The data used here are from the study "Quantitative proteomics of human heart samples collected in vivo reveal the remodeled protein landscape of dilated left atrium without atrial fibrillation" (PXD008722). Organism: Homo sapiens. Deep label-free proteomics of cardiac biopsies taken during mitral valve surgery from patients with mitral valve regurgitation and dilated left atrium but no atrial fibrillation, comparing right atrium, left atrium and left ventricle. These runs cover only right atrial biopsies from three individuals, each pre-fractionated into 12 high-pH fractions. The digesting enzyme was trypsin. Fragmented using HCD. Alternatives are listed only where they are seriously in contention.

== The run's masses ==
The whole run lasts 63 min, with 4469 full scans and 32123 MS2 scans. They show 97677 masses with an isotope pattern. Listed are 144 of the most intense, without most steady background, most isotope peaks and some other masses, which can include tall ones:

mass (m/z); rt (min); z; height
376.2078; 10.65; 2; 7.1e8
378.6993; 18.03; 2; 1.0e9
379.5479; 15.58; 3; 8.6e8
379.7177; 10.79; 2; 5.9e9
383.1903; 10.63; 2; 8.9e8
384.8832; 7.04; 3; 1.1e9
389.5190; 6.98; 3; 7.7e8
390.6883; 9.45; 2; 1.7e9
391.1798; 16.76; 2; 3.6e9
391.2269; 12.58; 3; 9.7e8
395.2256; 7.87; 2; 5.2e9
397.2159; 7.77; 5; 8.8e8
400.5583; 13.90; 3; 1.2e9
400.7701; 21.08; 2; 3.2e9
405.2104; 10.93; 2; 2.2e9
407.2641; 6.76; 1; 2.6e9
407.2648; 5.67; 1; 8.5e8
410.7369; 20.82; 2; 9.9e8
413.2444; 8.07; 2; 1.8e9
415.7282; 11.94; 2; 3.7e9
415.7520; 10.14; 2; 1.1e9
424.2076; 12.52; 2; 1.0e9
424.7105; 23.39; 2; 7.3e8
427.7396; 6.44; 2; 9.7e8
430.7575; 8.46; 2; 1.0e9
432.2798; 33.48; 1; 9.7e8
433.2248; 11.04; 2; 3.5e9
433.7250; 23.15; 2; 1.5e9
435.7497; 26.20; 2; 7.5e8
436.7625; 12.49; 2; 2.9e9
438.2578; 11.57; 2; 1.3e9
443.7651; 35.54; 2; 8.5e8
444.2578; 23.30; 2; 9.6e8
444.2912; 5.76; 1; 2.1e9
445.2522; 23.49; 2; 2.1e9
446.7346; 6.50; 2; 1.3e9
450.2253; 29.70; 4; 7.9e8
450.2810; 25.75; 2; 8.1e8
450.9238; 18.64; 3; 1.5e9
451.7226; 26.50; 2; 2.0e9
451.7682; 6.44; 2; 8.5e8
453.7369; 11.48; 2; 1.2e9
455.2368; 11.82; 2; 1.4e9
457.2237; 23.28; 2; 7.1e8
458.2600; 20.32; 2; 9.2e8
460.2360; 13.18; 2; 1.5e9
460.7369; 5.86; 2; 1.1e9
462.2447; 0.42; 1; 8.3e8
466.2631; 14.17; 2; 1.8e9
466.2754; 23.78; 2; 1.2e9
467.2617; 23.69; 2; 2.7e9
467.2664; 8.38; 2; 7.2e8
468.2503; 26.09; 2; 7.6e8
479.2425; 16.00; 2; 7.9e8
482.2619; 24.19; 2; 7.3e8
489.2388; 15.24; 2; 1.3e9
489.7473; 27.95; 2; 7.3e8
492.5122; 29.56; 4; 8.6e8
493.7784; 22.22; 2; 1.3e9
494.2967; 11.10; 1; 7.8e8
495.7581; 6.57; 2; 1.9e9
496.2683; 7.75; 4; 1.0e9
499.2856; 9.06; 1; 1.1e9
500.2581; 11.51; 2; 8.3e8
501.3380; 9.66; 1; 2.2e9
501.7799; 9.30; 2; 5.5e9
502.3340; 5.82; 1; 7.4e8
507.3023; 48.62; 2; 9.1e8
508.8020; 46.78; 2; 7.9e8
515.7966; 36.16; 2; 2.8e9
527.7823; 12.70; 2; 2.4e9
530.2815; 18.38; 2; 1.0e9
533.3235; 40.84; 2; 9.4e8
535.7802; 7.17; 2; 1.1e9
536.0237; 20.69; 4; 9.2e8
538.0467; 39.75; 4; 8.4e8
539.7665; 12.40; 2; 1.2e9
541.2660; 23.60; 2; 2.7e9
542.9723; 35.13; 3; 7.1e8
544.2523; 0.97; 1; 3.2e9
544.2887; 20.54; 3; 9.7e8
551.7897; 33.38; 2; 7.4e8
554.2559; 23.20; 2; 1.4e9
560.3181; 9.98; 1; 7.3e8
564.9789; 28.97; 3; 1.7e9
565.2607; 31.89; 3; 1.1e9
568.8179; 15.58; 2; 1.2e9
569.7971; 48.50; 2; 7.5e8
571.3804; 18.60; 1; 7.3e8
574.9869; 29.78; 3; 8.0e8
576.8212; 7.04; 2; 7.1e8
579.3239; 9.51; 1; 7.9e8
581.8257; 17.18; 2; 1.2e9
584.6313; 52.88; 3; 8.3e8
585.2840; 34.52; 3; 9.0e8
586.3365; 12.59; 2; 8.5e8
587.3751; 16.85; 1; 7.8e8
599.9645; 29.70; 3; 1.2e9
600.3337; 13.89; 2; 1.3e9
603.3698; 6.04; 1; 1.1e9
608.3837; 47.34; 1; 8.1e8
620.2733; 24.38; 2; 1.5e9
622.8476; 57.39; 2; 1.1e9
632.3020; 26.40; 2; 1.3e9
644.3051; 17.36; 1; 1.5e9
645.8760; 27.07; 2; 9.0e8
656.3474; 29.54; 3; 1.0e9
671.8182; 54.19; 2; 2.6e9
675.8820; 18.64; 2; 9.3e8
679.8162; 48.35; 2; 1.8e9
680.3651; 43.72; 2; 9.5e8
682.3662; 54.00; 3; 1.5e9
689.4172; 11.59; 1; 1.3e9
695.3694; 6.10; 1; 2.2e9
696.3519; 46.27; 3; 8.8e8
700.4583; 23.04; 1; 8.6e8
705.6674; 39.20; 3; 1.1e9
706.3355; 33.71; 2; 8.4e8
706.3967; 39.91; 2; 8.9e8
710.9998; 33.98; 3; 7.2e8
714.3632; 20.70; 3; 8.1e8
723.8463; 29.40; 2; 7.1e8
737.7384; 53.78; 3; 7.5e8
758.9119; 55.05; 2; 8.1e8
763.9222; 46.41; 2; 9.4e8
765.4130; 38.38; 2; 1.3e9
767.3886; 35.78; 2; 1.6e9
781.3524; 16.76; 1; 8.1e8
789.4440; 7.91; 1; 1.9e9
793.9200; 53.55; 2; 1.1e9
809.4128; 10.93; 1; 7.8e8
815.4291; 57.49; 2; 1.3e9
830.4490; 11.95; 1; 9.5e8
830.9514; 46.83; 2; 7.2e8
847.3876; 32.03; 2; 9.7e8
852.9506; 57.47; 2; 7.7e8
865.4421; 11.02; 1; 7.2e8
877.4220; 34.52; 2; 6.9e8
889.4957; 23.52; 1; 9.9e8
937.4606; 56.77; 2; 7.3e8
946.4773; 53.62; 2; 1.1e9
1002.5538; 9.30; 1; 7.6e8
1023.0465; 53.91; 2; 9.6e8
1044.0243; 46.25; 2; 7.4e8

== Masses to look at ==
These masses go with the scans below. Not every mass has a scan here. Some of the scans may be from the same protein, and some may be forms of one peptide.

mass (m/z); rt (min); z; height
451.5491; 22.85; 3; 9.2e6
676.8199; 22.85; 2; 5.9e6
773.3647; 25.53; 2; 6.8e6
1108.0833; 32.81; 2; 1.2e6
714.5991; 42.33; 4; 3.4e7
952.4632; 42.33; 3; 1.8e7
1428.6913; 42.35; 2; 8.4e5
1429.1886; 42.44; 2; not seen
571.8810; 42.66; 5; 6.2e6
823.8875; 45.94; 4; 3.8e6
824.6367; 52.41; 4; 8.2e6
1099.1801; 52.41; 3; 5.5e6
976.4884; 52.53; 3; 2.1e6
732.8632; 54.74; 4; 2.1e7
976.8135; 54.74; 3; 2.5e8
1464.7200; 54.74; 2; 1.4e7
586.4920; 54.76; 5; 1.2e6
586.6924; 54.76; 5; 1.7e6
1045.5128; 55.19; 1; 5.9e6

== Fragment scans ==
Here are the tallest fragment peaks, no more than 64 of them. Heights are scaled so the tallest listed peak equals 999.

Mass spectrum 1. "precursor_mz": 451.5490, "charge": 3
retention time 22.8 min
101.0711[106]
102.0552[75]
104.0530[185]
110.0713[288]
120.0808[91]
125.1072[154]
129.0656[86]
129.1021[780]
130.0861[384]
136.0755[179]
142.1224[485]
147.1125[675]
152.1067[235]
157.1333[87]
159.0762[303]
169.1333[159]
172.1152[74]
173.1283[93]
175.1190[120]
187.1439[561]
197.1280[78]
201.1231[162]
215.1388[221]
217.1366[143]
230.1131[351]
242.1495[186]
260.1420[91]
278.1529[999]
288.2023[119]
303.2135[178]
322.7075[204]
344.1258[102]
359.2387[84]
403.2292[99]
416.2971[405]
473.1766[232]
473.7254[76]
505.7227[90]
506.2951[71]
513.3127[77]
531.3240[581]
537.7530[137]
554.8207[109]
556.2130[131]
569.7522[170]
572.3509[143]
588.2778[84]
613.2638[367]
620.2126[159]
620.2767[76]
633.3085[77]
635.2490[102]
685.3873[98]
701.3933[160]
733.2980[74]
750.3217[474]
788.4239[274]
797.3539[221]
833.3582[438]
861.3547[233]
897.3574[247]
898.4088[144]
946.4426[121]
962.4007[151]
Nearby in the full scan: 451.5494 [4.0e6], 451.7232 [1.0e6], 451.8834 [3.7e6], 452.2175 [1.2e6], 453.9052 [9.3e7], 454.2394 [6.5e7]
Annotated peaks: 104.0530 = M immonium, 110.0713 = H immonium, 129.1021 = y1-H2O, 130.0861 = y1-NH3, 136.0755 = Y immonium, 147.1125 = y1, 187.1439 = a2, 197.1280 = b2-H2O, 215.1388 = b2, 230.1131 = int(TGA), 242.1495 = int(GAI), 260.1420 = y2-H2O, 278.1529 = y2, 473.1766 = int(HYGN(deam)), 473.7254 = y8-CH4SO²⁺, 505.7227 = y8²⁺, 537.7530 = y10-CH4SO²⁺, 569.7522 = y10²⁺, 588.2778 = y11-CH4SO²⁺, 613.2638 = y5, 620.2767 = y11²⁺, 733.2980 = y6-NH3, 750.3217 = y6, 833.3582 = y7-CH4SO, 897.3574 = y7, 946.4426 = y8-CH4SO
Candidate sequences: {"LTGAIM(ox)HYGN(deam)MK": "near certain, 98%"}

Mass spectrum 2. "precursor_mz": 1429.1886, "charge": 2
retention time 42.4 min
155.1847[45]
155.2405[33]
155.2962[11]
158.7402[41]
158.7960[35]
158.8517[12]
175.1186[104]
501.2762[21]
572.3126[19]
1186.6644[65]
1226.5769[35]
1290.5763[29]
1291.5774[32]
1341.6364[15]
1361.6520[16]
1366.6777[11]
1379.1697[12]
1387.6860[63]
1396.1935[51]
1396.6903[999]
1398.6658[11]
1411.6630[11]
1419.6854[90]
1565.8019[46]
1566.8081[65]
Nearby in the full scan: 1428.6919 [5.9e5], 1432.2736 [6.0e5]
Annotated peaks: 175.1186 = y1, 501.2762 = b4, 572.3126 = b5, 1226.5769 = y10-CH4SO, 1290.5763 = y10, 1291.5774 = y10 isotope, 1396.1935 = precursor-CH4SO²⁺, 1396.6903 = precursor-CH4SO²⁺ isotope, 1419.6854 = precursor-NH3²⁺, 1565.8019 = b14, 1566.8081 = b14 isotope
Candidate sequences: {"KRSEAPPHIFSISDNAYQYM(ox)LTDR at M+2": "long shot, 30%", "KRSEAPPHIFSISDN(deam)AYQYM(ox)LTDR at M+1": "long shot, 20%", "KRSEAPPHIFSISDNAYQ(deam)YM(ox)LTDR at M+1": "long shot, 10%"}
The extra dalton could be deamidation or an isotope peak.

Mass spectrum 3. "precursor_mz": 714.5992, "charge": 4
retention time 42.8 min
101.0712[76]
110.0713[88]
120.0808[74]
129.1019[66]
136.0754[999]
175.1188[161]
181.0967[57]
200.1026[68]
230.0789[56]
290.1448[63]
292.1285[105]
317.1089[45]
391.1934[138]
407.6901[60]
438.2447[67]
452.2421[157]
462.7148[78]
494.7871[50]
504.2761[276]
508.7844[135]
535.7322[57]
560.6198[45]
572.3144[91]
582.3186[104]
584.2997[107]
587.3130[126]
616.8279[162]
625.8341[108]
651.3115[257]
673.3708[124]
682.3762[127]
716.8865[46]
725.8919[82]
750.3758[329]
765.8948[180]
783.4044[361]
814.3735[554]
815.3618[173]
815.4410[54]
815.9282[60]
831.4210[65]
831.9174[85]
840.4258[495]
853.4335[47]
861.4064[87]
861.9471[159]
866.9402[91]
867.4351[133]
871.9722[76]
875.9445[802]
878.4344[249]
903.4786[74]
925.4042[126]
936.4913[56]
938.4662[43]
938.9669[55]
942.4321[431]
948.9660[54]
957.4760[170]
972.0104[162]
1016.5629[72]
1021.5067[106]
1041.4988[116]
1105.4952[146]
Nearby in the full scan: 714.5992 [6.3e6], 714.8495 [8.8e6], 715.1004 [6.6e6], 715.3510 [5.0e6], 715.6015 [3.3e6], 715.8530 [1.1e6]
Annotated peaks: 101.0712 = Q immonium, 110.0713 = H immonium, 120.0808 = F immonium, 136.0754 = Y immonium, 175.1188 = y1, 230.0789 = int(DN), 290.1448 = y2, 292.1285 = int(YQ), 317.1089 = int(SDN), 391.1934 = y3, 407.6901 = y6²⁺, 452.2421 = b8²⁺, 462.7148 = y7-H2O²⁺, 504.2761 = y4, 508.7844 = b9²⁺, 560.6198 = b15³⁺, 572.3144 = b5, 582.3186 = b10²⁺, 584.2997 = b16³⁺, 587.3130 = y5-CH4SO, 616.8279 = b11-H2O²⁺, 625.8341 = b11²⁺, 651.3115 = y5, 673.3708 = b12-H2O²⁺, 682.3762 = b12²⁺, 716.8865 = b13-H2O²⁺, 725.8919 = b13²⁺, 750.3758 = y6-CH4SO, 783.4044 = b14²⁺, 814.3735 = y6, 831.4210 = b15-H2O²⁺, 831.9174 = b15-NH3²⁺, 840.4258 = b15²⁺, 866.9402 = b16-H2O²⁺, 867.4351 = b16-NH3²⁺, 875.9445 = b16²⁺, 878.4344 = y7-CH4SO, 903.4786 = b8, 925.4042 = y7-NH3, 942.4321 = y7, 948.9660 = b17-NH3²⁺, 957.4760 = b17²⁺, 1016.5629 = b9, 1021.5067 = b18²⁺, 1041.4988 = y8-CH4SO, 1105.4952 = y8
Candidate sequences: {"KRSEAPPHIFSISDNAYQYM(ox)LTDR": "near certain, 99%"}

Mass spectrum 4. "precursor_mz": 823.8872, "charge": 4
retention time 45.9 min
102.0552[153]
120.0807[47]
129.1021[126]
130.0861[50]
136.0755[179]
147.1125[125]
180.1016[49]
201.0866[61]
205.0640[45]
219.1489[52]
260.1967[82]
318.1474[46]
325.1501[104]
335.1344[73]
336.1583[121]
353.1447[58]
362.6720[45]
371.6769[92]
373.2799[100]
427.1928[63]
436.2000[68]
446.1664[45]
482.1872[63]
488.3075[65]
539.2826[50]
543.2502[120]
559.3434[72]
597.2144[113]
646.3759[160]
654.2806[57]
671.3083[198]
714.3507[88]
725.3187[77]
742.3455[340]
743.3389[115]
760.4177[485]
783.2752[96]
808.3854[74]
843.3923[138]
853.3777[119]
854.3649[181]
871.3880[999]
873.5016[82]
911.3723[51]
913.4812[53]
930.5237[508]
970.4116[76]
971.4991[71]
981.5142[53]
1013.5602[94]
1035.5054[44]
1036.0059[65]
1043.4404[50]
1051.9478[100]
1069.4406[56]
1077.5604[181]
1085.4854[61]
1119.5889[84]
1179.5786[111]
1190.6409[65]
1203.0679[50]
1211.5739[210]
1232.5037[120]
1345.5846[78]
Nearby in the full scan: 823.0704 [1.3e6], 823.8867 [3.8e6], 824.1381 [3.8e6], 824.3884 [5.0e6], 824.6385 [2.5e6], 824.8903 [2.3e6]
Annotated peaks: 102.0552 = E immonium, 129.1021 = y1-H2O, 130.0861 = y1-NH3, 136.0755 = Y immonium, 147.1125 = y1, 201.0866 = int(AE), 205.0640 = int(M(ox)G), 260.1967 = y2, 318.1474 = int(LM(ox)G), 336.1583 = b5²⁺, 353.1447 = int(PD(-h2o)GT), 362.6720 = b6-H2O²⁺, 371.6769 = b6²⁺, 373.2799 = y3, 427.1928 = b7-H2O²⁺, 436.2000 = b7²⁺, 482.1872 = int(PD(-h2o)GTE), 488.3075 = y4, 539.2826 = y10²⁺, 543.2502 = b4, 559.3434 = y5, 597.2144 = int(PD(-h2o)GTED), 646.3759 = y6, 654.2806 = b5-NH3, 671.3083 = b5, 714.3507 = a6, 725.3187 = b6-NH3, 742.3455 = b6, 760.4177 = y7, 843.3923 = a7, 853.3777 = b7-H2O, 854.3649 = b7-NH3, 871.3880 = b7, 873.5016 = y8, 930.5237 = y9, 970.4116 = b18²⁺, 1013.5602 = y10-CH4SO, 1035.5054 = y19²⁺, 1036.0059 = y19²⁺ isotope, 1043.4404 = b19-NH3²⁺, 1051.9478 = b19²⁺, 1077.5604 = y10, 1179.5786 = y23-CH4SO²⁺, 1190.6409 = y11, 1203.0679 = y23-NH3²⁺, 1211.5739 = y23²⁺
Candidate sequences: {"QREEQAEPD(-h2o)GTEDADKSAYLM(ox)GLNSADLLK": "toss-up, 45%", "QREEQAEPDGT(-h2o)EDADKSAYLM(ox)GLNSADLLK": "long shot, 25%", "QREEQAEPDGTED(-h2o)ADKSAYLM(ox)GLNSADLLK": "long shot, 10%"}
Too few site-determining ions to place the modification firmly.

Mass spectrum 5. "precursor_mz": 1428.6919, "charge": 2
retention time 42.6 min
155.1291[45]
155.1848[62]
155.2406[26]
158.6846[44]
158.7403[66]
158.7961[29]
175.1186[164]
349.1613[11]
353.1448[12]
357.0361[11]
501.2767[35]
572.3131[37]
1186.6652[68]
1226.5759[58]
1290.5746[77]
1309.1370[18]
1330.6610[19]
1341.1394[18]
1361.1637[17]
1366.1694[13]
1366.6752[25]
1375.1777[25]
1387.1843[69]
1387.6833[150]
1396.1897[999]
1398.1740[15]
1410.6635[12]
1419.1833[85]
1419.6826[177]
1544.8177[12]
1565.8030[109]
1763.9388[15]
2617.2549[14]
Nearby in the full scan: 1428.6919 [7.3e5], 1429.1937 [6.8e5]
Annotated peaks: 175.1186 = y1, 501.2767 = b4, 572.3131 = b5, 1226.5759 = y10-CH4SO, 1290.5746 = y10, 1341.1394 = b23²⁺, 1396.1897 = precursor-CH4SO²⁺, 1419.1833 = precursor-H2O²⁺, 1419.6826 = precursor-NH3²⁺, 1565.8030 = b14, 2617.2549 = b23-CH4SO
Candidate sequences: {"KRSEAPPHIFSISDNAYQYM(ox)LTDR at M+1": "toss-up, 60%"}

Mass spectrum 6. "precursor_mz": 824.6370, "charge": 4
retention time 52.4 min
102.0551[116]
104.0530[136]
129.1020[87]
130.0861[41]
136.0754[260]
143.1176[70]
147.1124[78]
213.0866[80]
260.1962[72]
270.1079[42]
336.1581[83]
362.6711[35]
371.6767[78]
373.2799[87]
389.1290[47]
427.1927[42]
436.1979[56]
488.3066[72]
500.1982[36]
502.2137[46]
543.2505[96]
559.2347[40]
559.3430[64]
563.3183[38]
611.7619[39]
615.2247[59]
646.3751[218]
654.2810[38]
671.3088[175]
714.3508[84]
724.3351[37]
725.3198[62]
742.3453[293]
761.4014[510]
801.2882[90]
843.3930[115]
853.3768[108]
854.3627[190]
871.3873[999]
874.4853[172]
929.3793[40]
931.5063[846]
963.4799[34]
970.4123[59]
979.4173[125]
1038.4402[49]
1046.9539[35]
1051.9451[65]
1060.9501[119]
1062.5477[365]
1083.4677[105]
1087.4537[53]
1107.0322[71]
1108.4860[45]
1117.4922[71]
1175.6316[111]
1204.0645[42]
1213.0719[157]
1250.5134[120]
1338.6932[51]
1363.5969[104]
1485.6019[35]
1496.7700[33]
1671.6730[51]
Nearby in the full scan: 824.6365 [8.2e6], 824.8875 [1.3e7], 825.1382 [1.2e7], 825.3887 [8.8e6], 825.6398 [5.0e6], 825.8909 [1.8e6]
Annotated peaks: 102.0551 = E immonium, 104.0530 = M immonium, 129.1020 = y1-H2O, 130.0861 = y1-NH3, 136.0754 = Y immonium, 147.1124 = y1, 213.0866 = int(PD), 260.1962 = y2, 270.1079 = int(PDG), 336.1581 = b5²⁺, 362.6711 = b6-H2O²⁺, 371.6767 = b6²⁺, 373.2799 = y3, 389.1290 = int(N(deam)SAD), 427.1927 = b7-H2O²⁺, 436.1979 = b7²⁺, 488.3066 = y4, 500.1982 = int(PDGTE), 543.2505 = b4, 559.3430 = y5, 615.2247 = int(PDGTED), 646.3751 = y6, 654.2810 = b5-NH3, 671.3088 = b5, 714.3508 = a6, 724.3351 = b6-H2O, 725.3198 = b6-NH3, 742.3453 = b6, 761.4014 = y7, 843.3930 = a7, 853.3768 = b7-H2O, 854.3627 = b7-NH3, 871.3873 = b7, 874.4853 = y8, 931.5063 = y9, 963.4799 = y18²⁺, 970.4123 = b18-H2O²⁺, 979.4173 = b18²⁺, 1051.9451 = b19-H2O²⁺, 1060.9501 = b19²⁺, 1062.5477 = y10, 1083.4677 = b9, 1107.0322 = y21²⁺, 1108.4860 = b20-H2O²⁺, 1117.4922 = b20²⁺, 1175.6316 = y11, 1204.0645 = y23-H2O²⁺, 1213.0719 = y23²⁺, 1338.6932 = y12, 1485.6019 = b13, 1496.7700 = y14, 1671.6730 = b15
Candidate sequences: {"QREEQAEPDGTEDADKSAYLMGLN(deam)SADLLK": "near certain, 99%"}

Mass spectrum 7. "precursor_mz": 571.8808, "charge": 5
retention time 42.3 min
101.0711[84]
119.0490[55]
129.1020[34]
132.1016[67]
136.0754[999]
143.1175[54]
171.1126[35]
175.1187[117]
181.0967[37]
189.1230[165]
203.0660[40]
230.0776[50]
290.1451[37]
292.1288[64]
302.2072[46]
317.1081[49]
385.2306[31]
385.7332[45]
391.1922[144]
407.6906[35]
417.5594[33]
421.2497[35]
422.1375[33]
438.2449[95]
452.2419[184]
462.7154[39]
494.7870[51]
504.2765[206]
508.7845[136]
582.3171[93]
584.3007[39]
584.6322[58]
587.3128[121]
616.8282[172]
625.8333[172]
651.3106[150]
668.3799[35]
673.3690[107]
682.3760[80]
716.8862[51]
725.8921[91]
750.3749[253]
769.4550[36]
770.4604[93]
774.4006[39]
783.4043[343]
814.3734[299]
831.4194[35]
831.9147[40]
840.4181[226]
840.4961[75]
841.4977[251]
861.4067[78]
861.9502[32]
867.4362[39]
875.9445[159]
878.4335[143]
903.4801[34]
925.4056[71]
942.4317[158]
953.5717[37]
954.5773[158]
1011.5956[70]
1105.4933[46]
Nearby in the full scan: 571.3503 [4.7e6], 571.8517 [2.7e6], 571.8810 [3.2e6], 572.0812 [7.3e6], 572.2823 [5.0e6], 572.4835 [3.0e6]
The same neutral mass as scan 3, at another charge and at about the same time. Shared peaks include that scan's y2, y3, y4, y5, y6, y6²⁺, y7 and y8.
Annotated peaks: 101.0711 = Q immonium, 136.0754 = Y immonium, 175.1187 = y1, 203.0660 = int(SD), 230.0776 = int(DN), 290.1451 = y2, 292.1288 = int(YQ), 317.1081 = int(SDN), 391.1922 = y3, 407.6906 = y6²⁺, 417.5594 = b11³⁺, 452.2419 = b8²⁺, 462.7154 = y7-H2O²⁺, 504.2765 = y4, 508.7845 = b9²⁺, 582.3171 = b10²⁺, 584.3007 = b16³⁺, 584.6322 = b16³⁺ isotope, 587.3128 = y5-CH4SO, 616.8282 = b11-H2O²⁺, 625.8333 = b11²⁺, 651.3106 = y5, 673.3690 = b12-H2O²⁺, 682.3760 = b12²⁺, 716.8862 = b13-H2O²⁺, 725.8921 = b13²⁺, 750.3749 = y6-CH4SO, 774.4006 = b14-H2O²⁺, 783.4043 = b14²⁺, 814.3734 = y6, 831.4194 = b15-H2O²⁺, 831.9147 = b15-NH3²⁺, 840.4181 = b15²⁺, 867.4362 = b16-NH3²⁺, 875.9445 = b16²⁺, 878.4335 = y7-CH4SO, 903.4801 = b8, 925.4056 = y7-NH3, 942.4317 = y7, 1105.4933 = y8
Candidate sequences: {"KRSEAPPHIFSISDNAYQYM(ox)LTDR": "near certain, 99%"}
Probably co-isolated: KLVAASQAALGL, 2+, precursor 571.35. Ions: 132.1016 = y1, 189.1230 = y2, 302.2072 = y3, 769.4550 = b8, 840.4961 = b9, 953.5717 = b10

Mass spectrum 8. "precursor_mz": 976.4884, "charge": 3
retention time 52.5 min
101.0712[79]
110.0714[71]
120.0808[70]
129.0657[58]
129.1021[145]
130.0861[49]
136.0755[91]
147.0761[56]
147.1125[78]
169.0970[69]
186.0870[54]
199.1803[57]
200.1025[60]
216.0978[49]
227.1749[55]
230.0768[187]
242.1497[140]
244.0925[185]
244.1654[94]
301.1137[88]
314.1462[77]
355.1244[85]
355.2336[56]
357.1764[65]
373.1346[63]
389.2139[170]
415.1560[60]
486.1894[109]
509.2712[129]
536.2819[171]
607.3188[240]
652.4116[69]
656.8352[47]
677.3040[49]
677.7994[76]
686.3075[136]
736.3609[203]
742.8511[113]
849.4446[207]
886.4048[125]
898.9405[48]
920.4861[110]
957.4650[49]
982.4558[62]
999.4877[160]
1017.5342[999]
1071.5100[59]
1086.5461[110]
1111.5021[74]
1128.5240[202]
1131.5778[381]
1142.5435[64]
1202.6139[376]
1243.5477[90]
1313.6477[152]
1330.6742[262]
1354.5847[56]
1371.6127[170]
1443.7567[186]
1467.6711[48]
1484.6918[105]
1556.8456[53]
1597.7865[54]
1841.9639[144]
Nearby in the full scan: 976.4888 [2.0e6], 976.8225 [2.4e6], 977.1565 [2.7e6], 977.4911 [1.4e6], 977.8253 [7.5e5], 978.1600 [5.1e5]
Annotated peaks: 101.0712 = Q immonium, 120.0808 = F immonium, 129.1021 = y1-H2O, 130.0861 = y1-NH3, 147.1125 = y1, 169.0970 = int(PA), 186.0870 = int(NA), 199.1803 = int(II-CO), 200.1025 = int(QA), 216.0978 = int(DQ-CO), 227.1749 = int(II), 230.0768 = b2, 242.1497 = int(QI), 244.0925 = int(DQ), 301.1137 = b3, 314.1462 = int(QAN), 355.1244 = int(EDQ-H2O), 355.2336 = int(QII), 357.1764 = int(DQI), 373.1346 = int(EDQ), 389.2139 = y4, 415.1560 = b4, 486.1894 = b5, 509.2712 = y10²⁺, 536.2819 = y5, 607.3188 = y6, 656.8352 = y13-H2O²⁺, 677.3040 = b13-H2O²⁺, 677.7994 = b13-NH3²⁺, 686.3075 = b13²⁺, 736.3609 = y7, 742.8511 = b14²⁺, 849.4446 = y8, 886.4048 = b9, 898.9405 = b17²⁺, 920.4861 = y9, 982.4558 = b10-NH3, 999.4877 = b10, 1017.5342 = y10, 1111.5021 = b11-NH3, 1128.5240 = b11, 1131.5778 = y11, 1202.6139 = y12, 1243.5477 = b12, 1313.6477 = y13-NH3, 1330.6742 = y13, 1354.5847 = b13-NH3, 1371.6127 = b13, 1443.7567 = y14, 1467.6711 = b14-NH3, 1484.6918 = b14, 1556.8456 = y15, 1597.7865 = b15
Candidate sequences: {"DNANANKGTLEDQIIQANPALEAFGNAK": "near certain, 99%"}

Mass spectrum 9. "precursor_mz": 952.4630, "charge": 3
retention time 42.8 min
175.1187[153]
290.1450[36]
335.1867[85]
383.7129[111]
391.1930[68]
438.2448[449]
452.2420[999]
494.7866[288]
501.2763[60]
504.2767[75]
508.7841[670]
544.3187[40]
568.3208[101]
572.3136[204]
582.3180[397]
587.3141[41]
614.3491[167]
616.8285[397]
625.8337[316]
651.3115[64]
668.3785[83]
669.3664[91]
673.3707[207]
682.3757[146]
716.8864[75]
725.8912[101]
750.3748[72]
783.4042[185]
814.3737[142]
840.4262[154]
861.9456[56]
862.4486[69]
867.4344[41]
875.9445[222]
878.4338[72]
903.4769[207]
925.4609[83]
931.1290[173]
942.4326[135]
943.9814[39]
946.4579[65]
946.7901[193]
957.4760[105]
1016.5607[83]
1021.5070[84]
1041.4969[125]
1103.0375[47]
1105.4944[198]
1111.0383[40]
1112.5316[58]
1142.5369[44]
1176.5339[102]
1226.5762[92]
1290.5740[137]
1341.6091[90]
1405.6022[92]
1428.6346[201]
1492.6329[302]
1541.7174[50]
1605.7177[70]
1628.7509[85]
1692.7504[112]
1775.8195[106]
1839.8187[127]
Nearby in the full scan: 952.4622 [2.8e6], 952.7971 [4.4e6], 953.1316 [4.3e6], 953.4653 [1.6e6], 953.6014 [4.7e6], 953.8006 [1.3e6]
Same neutral mass as scan 7, in a different charge state and at about the same time. Recurring here: that scan's y1, y2, y3, y4, y5, y6, y7 and y8.
Annotated peaks: 175.1187 = y1, 290.1450 = y2, 335.1867 = b6²⁺, 383.7129 = b7²⁺, 391.1930 = y3, 452.2420 = b8²⁺, 501.2763 = b4, 504.2767 = y4, 508.7841 = b9²⁺, 544.3187 = a5, 572.3136 = b5, 582.3180 = b10²⁺, 587.3141 = y5-CH4SO, 616.8285 = b11-H2O²⁺, 625.8337 = b11²⁺, 651.3115 = y5, 669.3664 = b6, 673.3707 = b12-H2O²⁺, 682.3757 = b12²⁺, 716.8864 = b13-H2O²⁺, 725.8912 = b13²⁺, 750.3748 = y6-CH4SO, 783.4042 = b14²⁺, 814.3737 = y6, 840.4262 = b15²⁺, 867.4344 = b16-NH3²⁺, 875.9445 = b16²⁺, 878.4338 = y7-CH4SO, 903.4769 = b8, 931.1290 = precursor-CH4SO³⁺, 942.4326 = y7, 946.4579 = precursor-H2O³⁺, 946.7901 = precursor-NH3³⁺, 957.4760 = b17²⁺, 1016.5607 = b9, 1021.5070 = b18²⁺, 1041.4969 = y8-CH4SO, 1103.0375 = b19²⁺, 1105.4944 = y8, 1112.5316 = y9-CH4SO, 1142.5369 = y19²⁺, 1176.5339 = y9, 1226.5762 = y10-CH4SO, 1290.5740 = y10, 1341.6091 = y11-CH4SO, 1405.6022 = y11, 1428.6346 = y12-CH4SO, 1492.6329 = y12, 1541.7174 = y13-CH4SO, 1605.7177 = y13, 1628.7509 = y14-CH4SO, 1692.7504 = y14, 1775.8195 = y15-CH4SO, 1839.8187 = y15
Candidate sequences: {"KRSEAPPHIFSISDNAYQYM(ox)LTDR": "near certain, 99%"}

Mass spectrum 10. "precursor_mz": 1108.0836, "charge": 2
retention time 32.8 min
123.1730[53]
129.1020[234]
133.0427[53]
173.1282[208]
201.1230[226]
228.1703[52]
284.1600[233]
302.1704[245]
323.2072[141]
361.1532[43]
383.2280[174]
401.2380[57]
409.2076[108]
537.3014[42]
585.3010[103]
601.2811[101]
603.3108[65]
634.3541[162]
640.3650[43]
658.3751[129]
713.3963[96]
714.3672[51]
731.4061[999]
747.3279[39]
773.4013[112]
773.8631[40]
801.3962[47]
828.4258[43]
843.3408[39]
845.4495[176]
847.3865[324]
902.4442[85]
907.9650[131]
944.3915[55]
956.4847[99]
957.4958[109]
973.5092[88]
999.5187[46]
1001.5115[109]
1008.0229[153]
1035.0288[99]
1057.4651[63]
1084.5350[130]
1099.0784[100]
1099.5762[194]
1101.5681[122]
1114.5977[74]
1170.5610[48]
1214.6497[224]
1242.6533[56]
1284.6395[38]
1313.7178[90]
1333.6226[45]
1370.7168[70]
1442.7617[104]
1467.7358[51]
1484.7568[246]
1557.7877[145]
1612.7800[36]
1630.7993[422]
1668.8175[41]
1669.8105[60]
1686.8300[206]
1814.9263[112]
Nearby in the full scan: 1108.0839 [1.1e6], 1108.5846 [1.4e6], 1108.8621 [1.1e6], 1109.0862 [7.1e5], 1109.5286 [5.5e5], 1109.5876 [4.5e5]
Annotated peaks: 129.1020 = y1-H2O, 173.1282 = a2, 201.1230 = b2, 228.1703 = int(VK), 284.1600 = b3-H2O, 302.1704 = b3, 323.2072 = int(PPK), 383.2280 = b4-H2O, 401.2380 = b4, 409.2076 = y3, 537.3014 = y4, 585.3010 = int(PPKFD), 634.3541 = y5, 640.3650 = b6-H2O, 658.3751 = b6, 713.3963 = y6-H2O, 731.4061 = y6, 773.4013 = b7, 828.4258 = y7-NH3, 845.4495 = y7, 902.4442 = b8, 907.9650 = y15²⁺, 956.4847 = y8-NH3, 957.4958 = y16²⁺, 973.5092 = y8, 999.5187 = y17-NH3²⁺, 1001.5115 = b9, 1008.0229 = y17²⁺, 1035.0288 = b18²⁺, 1084.5350 = y9-NH3, 1099.0784 = precursor-H2O²⁺, 1099.5762 = precursor-NH3²⁺, 1101.5681 = y9, 1114.5977 = b10, 1214.6497 = y10, 1242.6533 = b11, 1313.7178 = y11, 1370.7168 = b12, 1442.7617 = y12, 1467.7358 = b13-NH3, 1484.7568 = b13, 1557.7877 = y13, 1668.8175 = y14-H2O, 1669.8105 = y14-NH3, 1686.8300 = y14, 1814.9263 = y15
Candidate sequences: {"TVTVKEDQ(deam)VLQQNPPKFDK": "near certain, 99%"}

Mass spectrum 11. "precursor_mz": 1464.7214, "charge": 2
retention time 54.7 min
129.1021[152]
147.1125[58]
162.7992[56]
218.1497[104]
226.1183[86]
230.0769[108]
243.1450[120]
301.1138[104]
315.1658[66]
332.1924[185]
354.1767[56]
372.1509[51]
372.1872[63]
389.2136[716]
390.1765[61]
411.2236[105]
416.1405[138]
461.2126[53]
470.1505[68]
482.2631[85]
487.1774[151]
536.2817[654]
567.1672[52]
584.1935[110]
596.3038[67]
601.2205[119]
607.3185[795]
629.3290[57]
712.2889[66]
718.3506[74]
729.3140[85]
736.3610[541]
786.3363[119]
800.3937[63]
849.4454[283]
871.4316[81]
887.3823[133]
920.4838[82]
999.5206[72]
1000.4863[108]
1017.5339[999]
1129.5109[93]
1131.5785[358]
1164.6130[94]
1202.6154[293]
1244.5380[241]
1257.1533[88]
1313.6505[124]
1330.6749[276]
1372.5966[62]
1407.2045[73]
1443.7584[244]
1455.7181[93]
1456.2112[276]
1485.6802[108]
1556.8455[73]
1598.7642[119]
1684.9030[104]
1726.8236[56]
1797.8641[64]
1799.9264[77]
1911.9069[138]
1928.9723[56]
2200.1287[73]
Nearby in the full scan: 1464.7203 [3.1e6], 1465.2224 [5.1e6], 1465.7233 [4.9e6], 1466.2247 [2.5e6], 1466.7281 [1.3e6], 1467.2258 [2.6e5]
Compared with scan 8, this peptide measures about 0.98 Da heavier. Shared peaks include scan 8's y8, y9, y10, y11, y12, y13, y14 and y15. Moved by the same mass: scan 8's b4 to 416.1405, b5 to 487.1774, b9 to 887.3823, b11 to 1129.5109, b12 to 1244.5380.
Annotated peaks: 129.1021 = y1-H2O, 147.1125 = y1, 218.1497 = y2, 230.0769 = b2, 243.1450 = int(NK), 301.1138 = b3, 315.1658 = y3-NH3, 332.1924 = y3, 354.1767 = int(ANPA), 372.1509 = int(NAN(deam)A), 372.1872 = y4-NH3, 389.2136 = y4, 390.1765 = int(AFGN), 411.2236 = int(PALE), 416.1405 = b4, 470.1505 = b5-NH3, 482.2631 = int(PALEA), 487.1774 = b5, 536.2817 = y5, 584.1935 = b6-NH3, 601.2205 = b6, 607.3185 = y6, 629.3290 = int(PALEAF), 712.2889 = b7-NH3, 718.3506 = y7-H2O, 729.3140 = b7, 736.3610 = y7, 786.3363 = b8, 849.4454 = y8, 887.3823 = b9, 920.4838 = y9, 999.5206 = y10-H2O, 1017.5339 = y10, 1129.5109 = b11, 1131.5785 = y11, 1164.6130 = y22²⁺, 1202.6154 = y12, 1244.5380 = b12, 1257.1533 = y24²⁺, 1313.6505 = y13-NH3, 1330.6749 = y13, 1372.5966 = b13, 1407.2045 = y27²⁺, 1443.7584 = y14, 1455.7181 = precursor-H2O²⁺, 1456.2112 = precursor-NH3²⁺, 1485.6802 = b14, 1556.8455 = y15, 1598.7642 = b15, 1684.9030 = y16, 1726.8236 = b16, 1797.8641 = b17, 1799.9264 = y17, 1911.9069 = b18, 1928.9723 = y18, 2200.1287 = y21
Candidate sequences: {"DNAN(deam)ANKGTLEDQIIQANPALEAFGNAK": "near certain, 98%"}

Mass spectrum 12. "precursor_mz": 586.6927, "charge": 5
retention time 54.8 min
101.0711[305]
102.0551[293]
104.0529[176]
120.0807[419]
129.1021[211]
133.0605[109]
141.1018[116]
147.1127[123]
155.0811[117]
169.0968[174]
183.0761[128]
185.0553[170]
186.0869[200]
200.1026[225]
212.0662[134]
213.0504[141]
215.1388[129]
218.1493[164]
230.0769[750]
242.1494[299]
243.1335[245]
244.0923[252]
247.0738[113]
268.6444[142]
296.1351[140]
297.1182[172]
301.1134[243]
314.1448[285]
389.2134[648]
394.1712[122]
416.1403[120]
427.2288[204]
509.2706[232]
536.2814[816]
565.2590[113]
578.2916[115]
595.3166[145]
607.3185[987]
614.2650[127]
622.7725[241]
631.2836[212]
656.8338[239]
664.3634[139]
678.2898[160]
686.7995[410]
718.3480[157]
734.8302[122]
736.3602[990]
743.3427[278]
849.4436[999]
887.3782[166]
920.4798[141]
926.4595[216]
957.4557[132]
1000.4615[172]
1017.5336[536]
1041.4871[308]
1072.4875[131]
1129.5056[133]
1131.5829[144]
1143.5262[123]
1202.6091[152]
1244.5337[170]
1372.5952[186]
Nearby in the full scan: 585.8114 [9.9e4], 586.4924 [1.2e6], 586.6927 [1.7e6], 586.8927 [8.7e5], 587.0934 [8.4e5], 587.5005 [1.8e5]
Annotated peaks: 101.0711 = Q immonium, 102.0551 = E immonium, 120.0807 = F immonium, 129.1021 = y1-H2O, 141.1018 = int(PA-CO), 147.1127 = y1, 169.0968 = int(PA), 186.0869 = int(NA), 200.1026 = int(QA), 212.0662 = b2-H2O, 213.0504 = b2-NH3, 215.1388 = int(TL), 218.1493 = y2, 230.0769 = b2, 242.1494 = int(QI), 243.1335 = int(LE), 244.0923 = int(DQ), 268.6444 = y5²⁺, 301.1134 = b3, 314.1448 = int(QAN), 389.2134 = y4, 416.1403 = b4, 427.2288 = int(IQAN), 509.2706 = y10²⁺, 536.2814 = y5, 565.2590 = b11²⁺, 607.3185 = y6, 622.7725 = b12²⁺, 656.8338 = y13-H2O²⁺, 678.2898 = b13-NH3²⁺, 686.7995 = b13²⁺, 718.3480 = y7-H2O, 734.8302 = b14-NH3²⁺, 736.3602 = y7, 743.3427 = b14²⁺, 849.4436 = y8, 887.3782 = b9, 920.4798 = y9, 1000.4615 = b10, 1017.5336 = y10, 1129.5056 = b11, 1131.5829 = y11, 1202.6091 = y12, 1244.5337 = b12, 1372.5952 = b13
Candidate sequences: {"DNAN(deam)ANKGTLEDQIIQANPALEAFGNAK at M+1": "likely, 80%", "DNANAN(deam)KGTLEDQIIQANPALEAFGNAK at M+1": "long shot, 5%"}

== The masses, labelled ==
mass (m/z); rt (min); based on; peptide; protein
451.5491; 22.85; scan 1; LTGAIM(ox)HYGN(deam)MK; MYH6
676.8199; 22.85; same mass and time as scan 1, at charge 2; LTGAIM(ox)HYGN(deam)MK; MYH6
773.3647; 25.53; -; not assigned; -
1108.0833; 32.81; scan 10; TVTVKEDQ(deam)VLQQNPPKFDK; MYH6
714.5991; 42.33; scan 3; KRSEAPPHIFSISDNAYQYM(ox)LTDR; MYH6 (or a close relative)
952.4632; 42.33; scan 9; KRSEAPPHIFSISDNAYQYM(ox)LTDR; MYH6 (or a close relative)
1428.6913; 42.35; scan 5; KRSEAPPHIFSISDNAYQYM(ox)LTDR at M+1 (uncertain); MYH6 (or a close relative), if the peptide is right
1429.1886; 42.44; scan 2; KRSEAPPHIFSISDNAYQYM(ox)LTDR at M+2 (only a guess); MYH6 (or a close relative), if the peptide is right
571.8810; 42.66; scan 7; KRSEAPPHIFSISDNAYQYM(ox)LTDR; MYH6 (or a close relative)
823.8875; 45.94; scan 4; QREEQAEPD(-h2o)GTEDADKSAYLM(ox)GLNSADLLK (only a guess); MYH6, if the peptide is right
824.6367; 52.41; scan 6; QREEQAEPDGTEDADKSAYLMGLN(deam)SADLLK; MYH6
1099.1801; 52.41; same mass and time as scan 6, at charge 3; QREEQAEPDGTEDADKSAYLMGLN(deam)SADLLK; MYH6
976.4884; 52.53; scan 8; DNANANKGTLEDQIIQANPALEAFGNAK; MYH6
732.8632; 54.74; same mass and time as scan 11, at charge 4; DNAN(deam)ANKGTLEDQIIQANPALEAFGNAK; MYH6
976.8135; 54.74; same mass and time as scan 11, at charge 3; DNAN(deam)ANKGTLEDQIIQANPALEAFGNAK; MYH6
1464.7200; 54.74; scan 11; DNAN(deam)ANKGTLEDQIIQANPALEAFGNAK; MYH6
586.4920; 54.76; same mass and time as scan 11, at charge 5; DNAN(deam)ANKGTLEDQIIQANPALEAFGNAK; MYH6
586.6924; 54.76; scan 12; DNAN(deam)ANKGTLEDQIIQANPALEAFGNAK at M+1 (uncertain); MYH6
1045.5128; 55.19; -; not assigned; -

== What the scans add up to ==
- Scans 1, 3, 6, 7, 8, 9, 10, 11 and 12: 5 peptides of Myosin-6 (MYH6, P13533). These scans cover residues 68-86, 146-169, 208-235, 353-364 and 369-398 of its 1939 residues. 1 of the peptides could also come from a close relative. Scans 2, 4 and 5 may belong here too.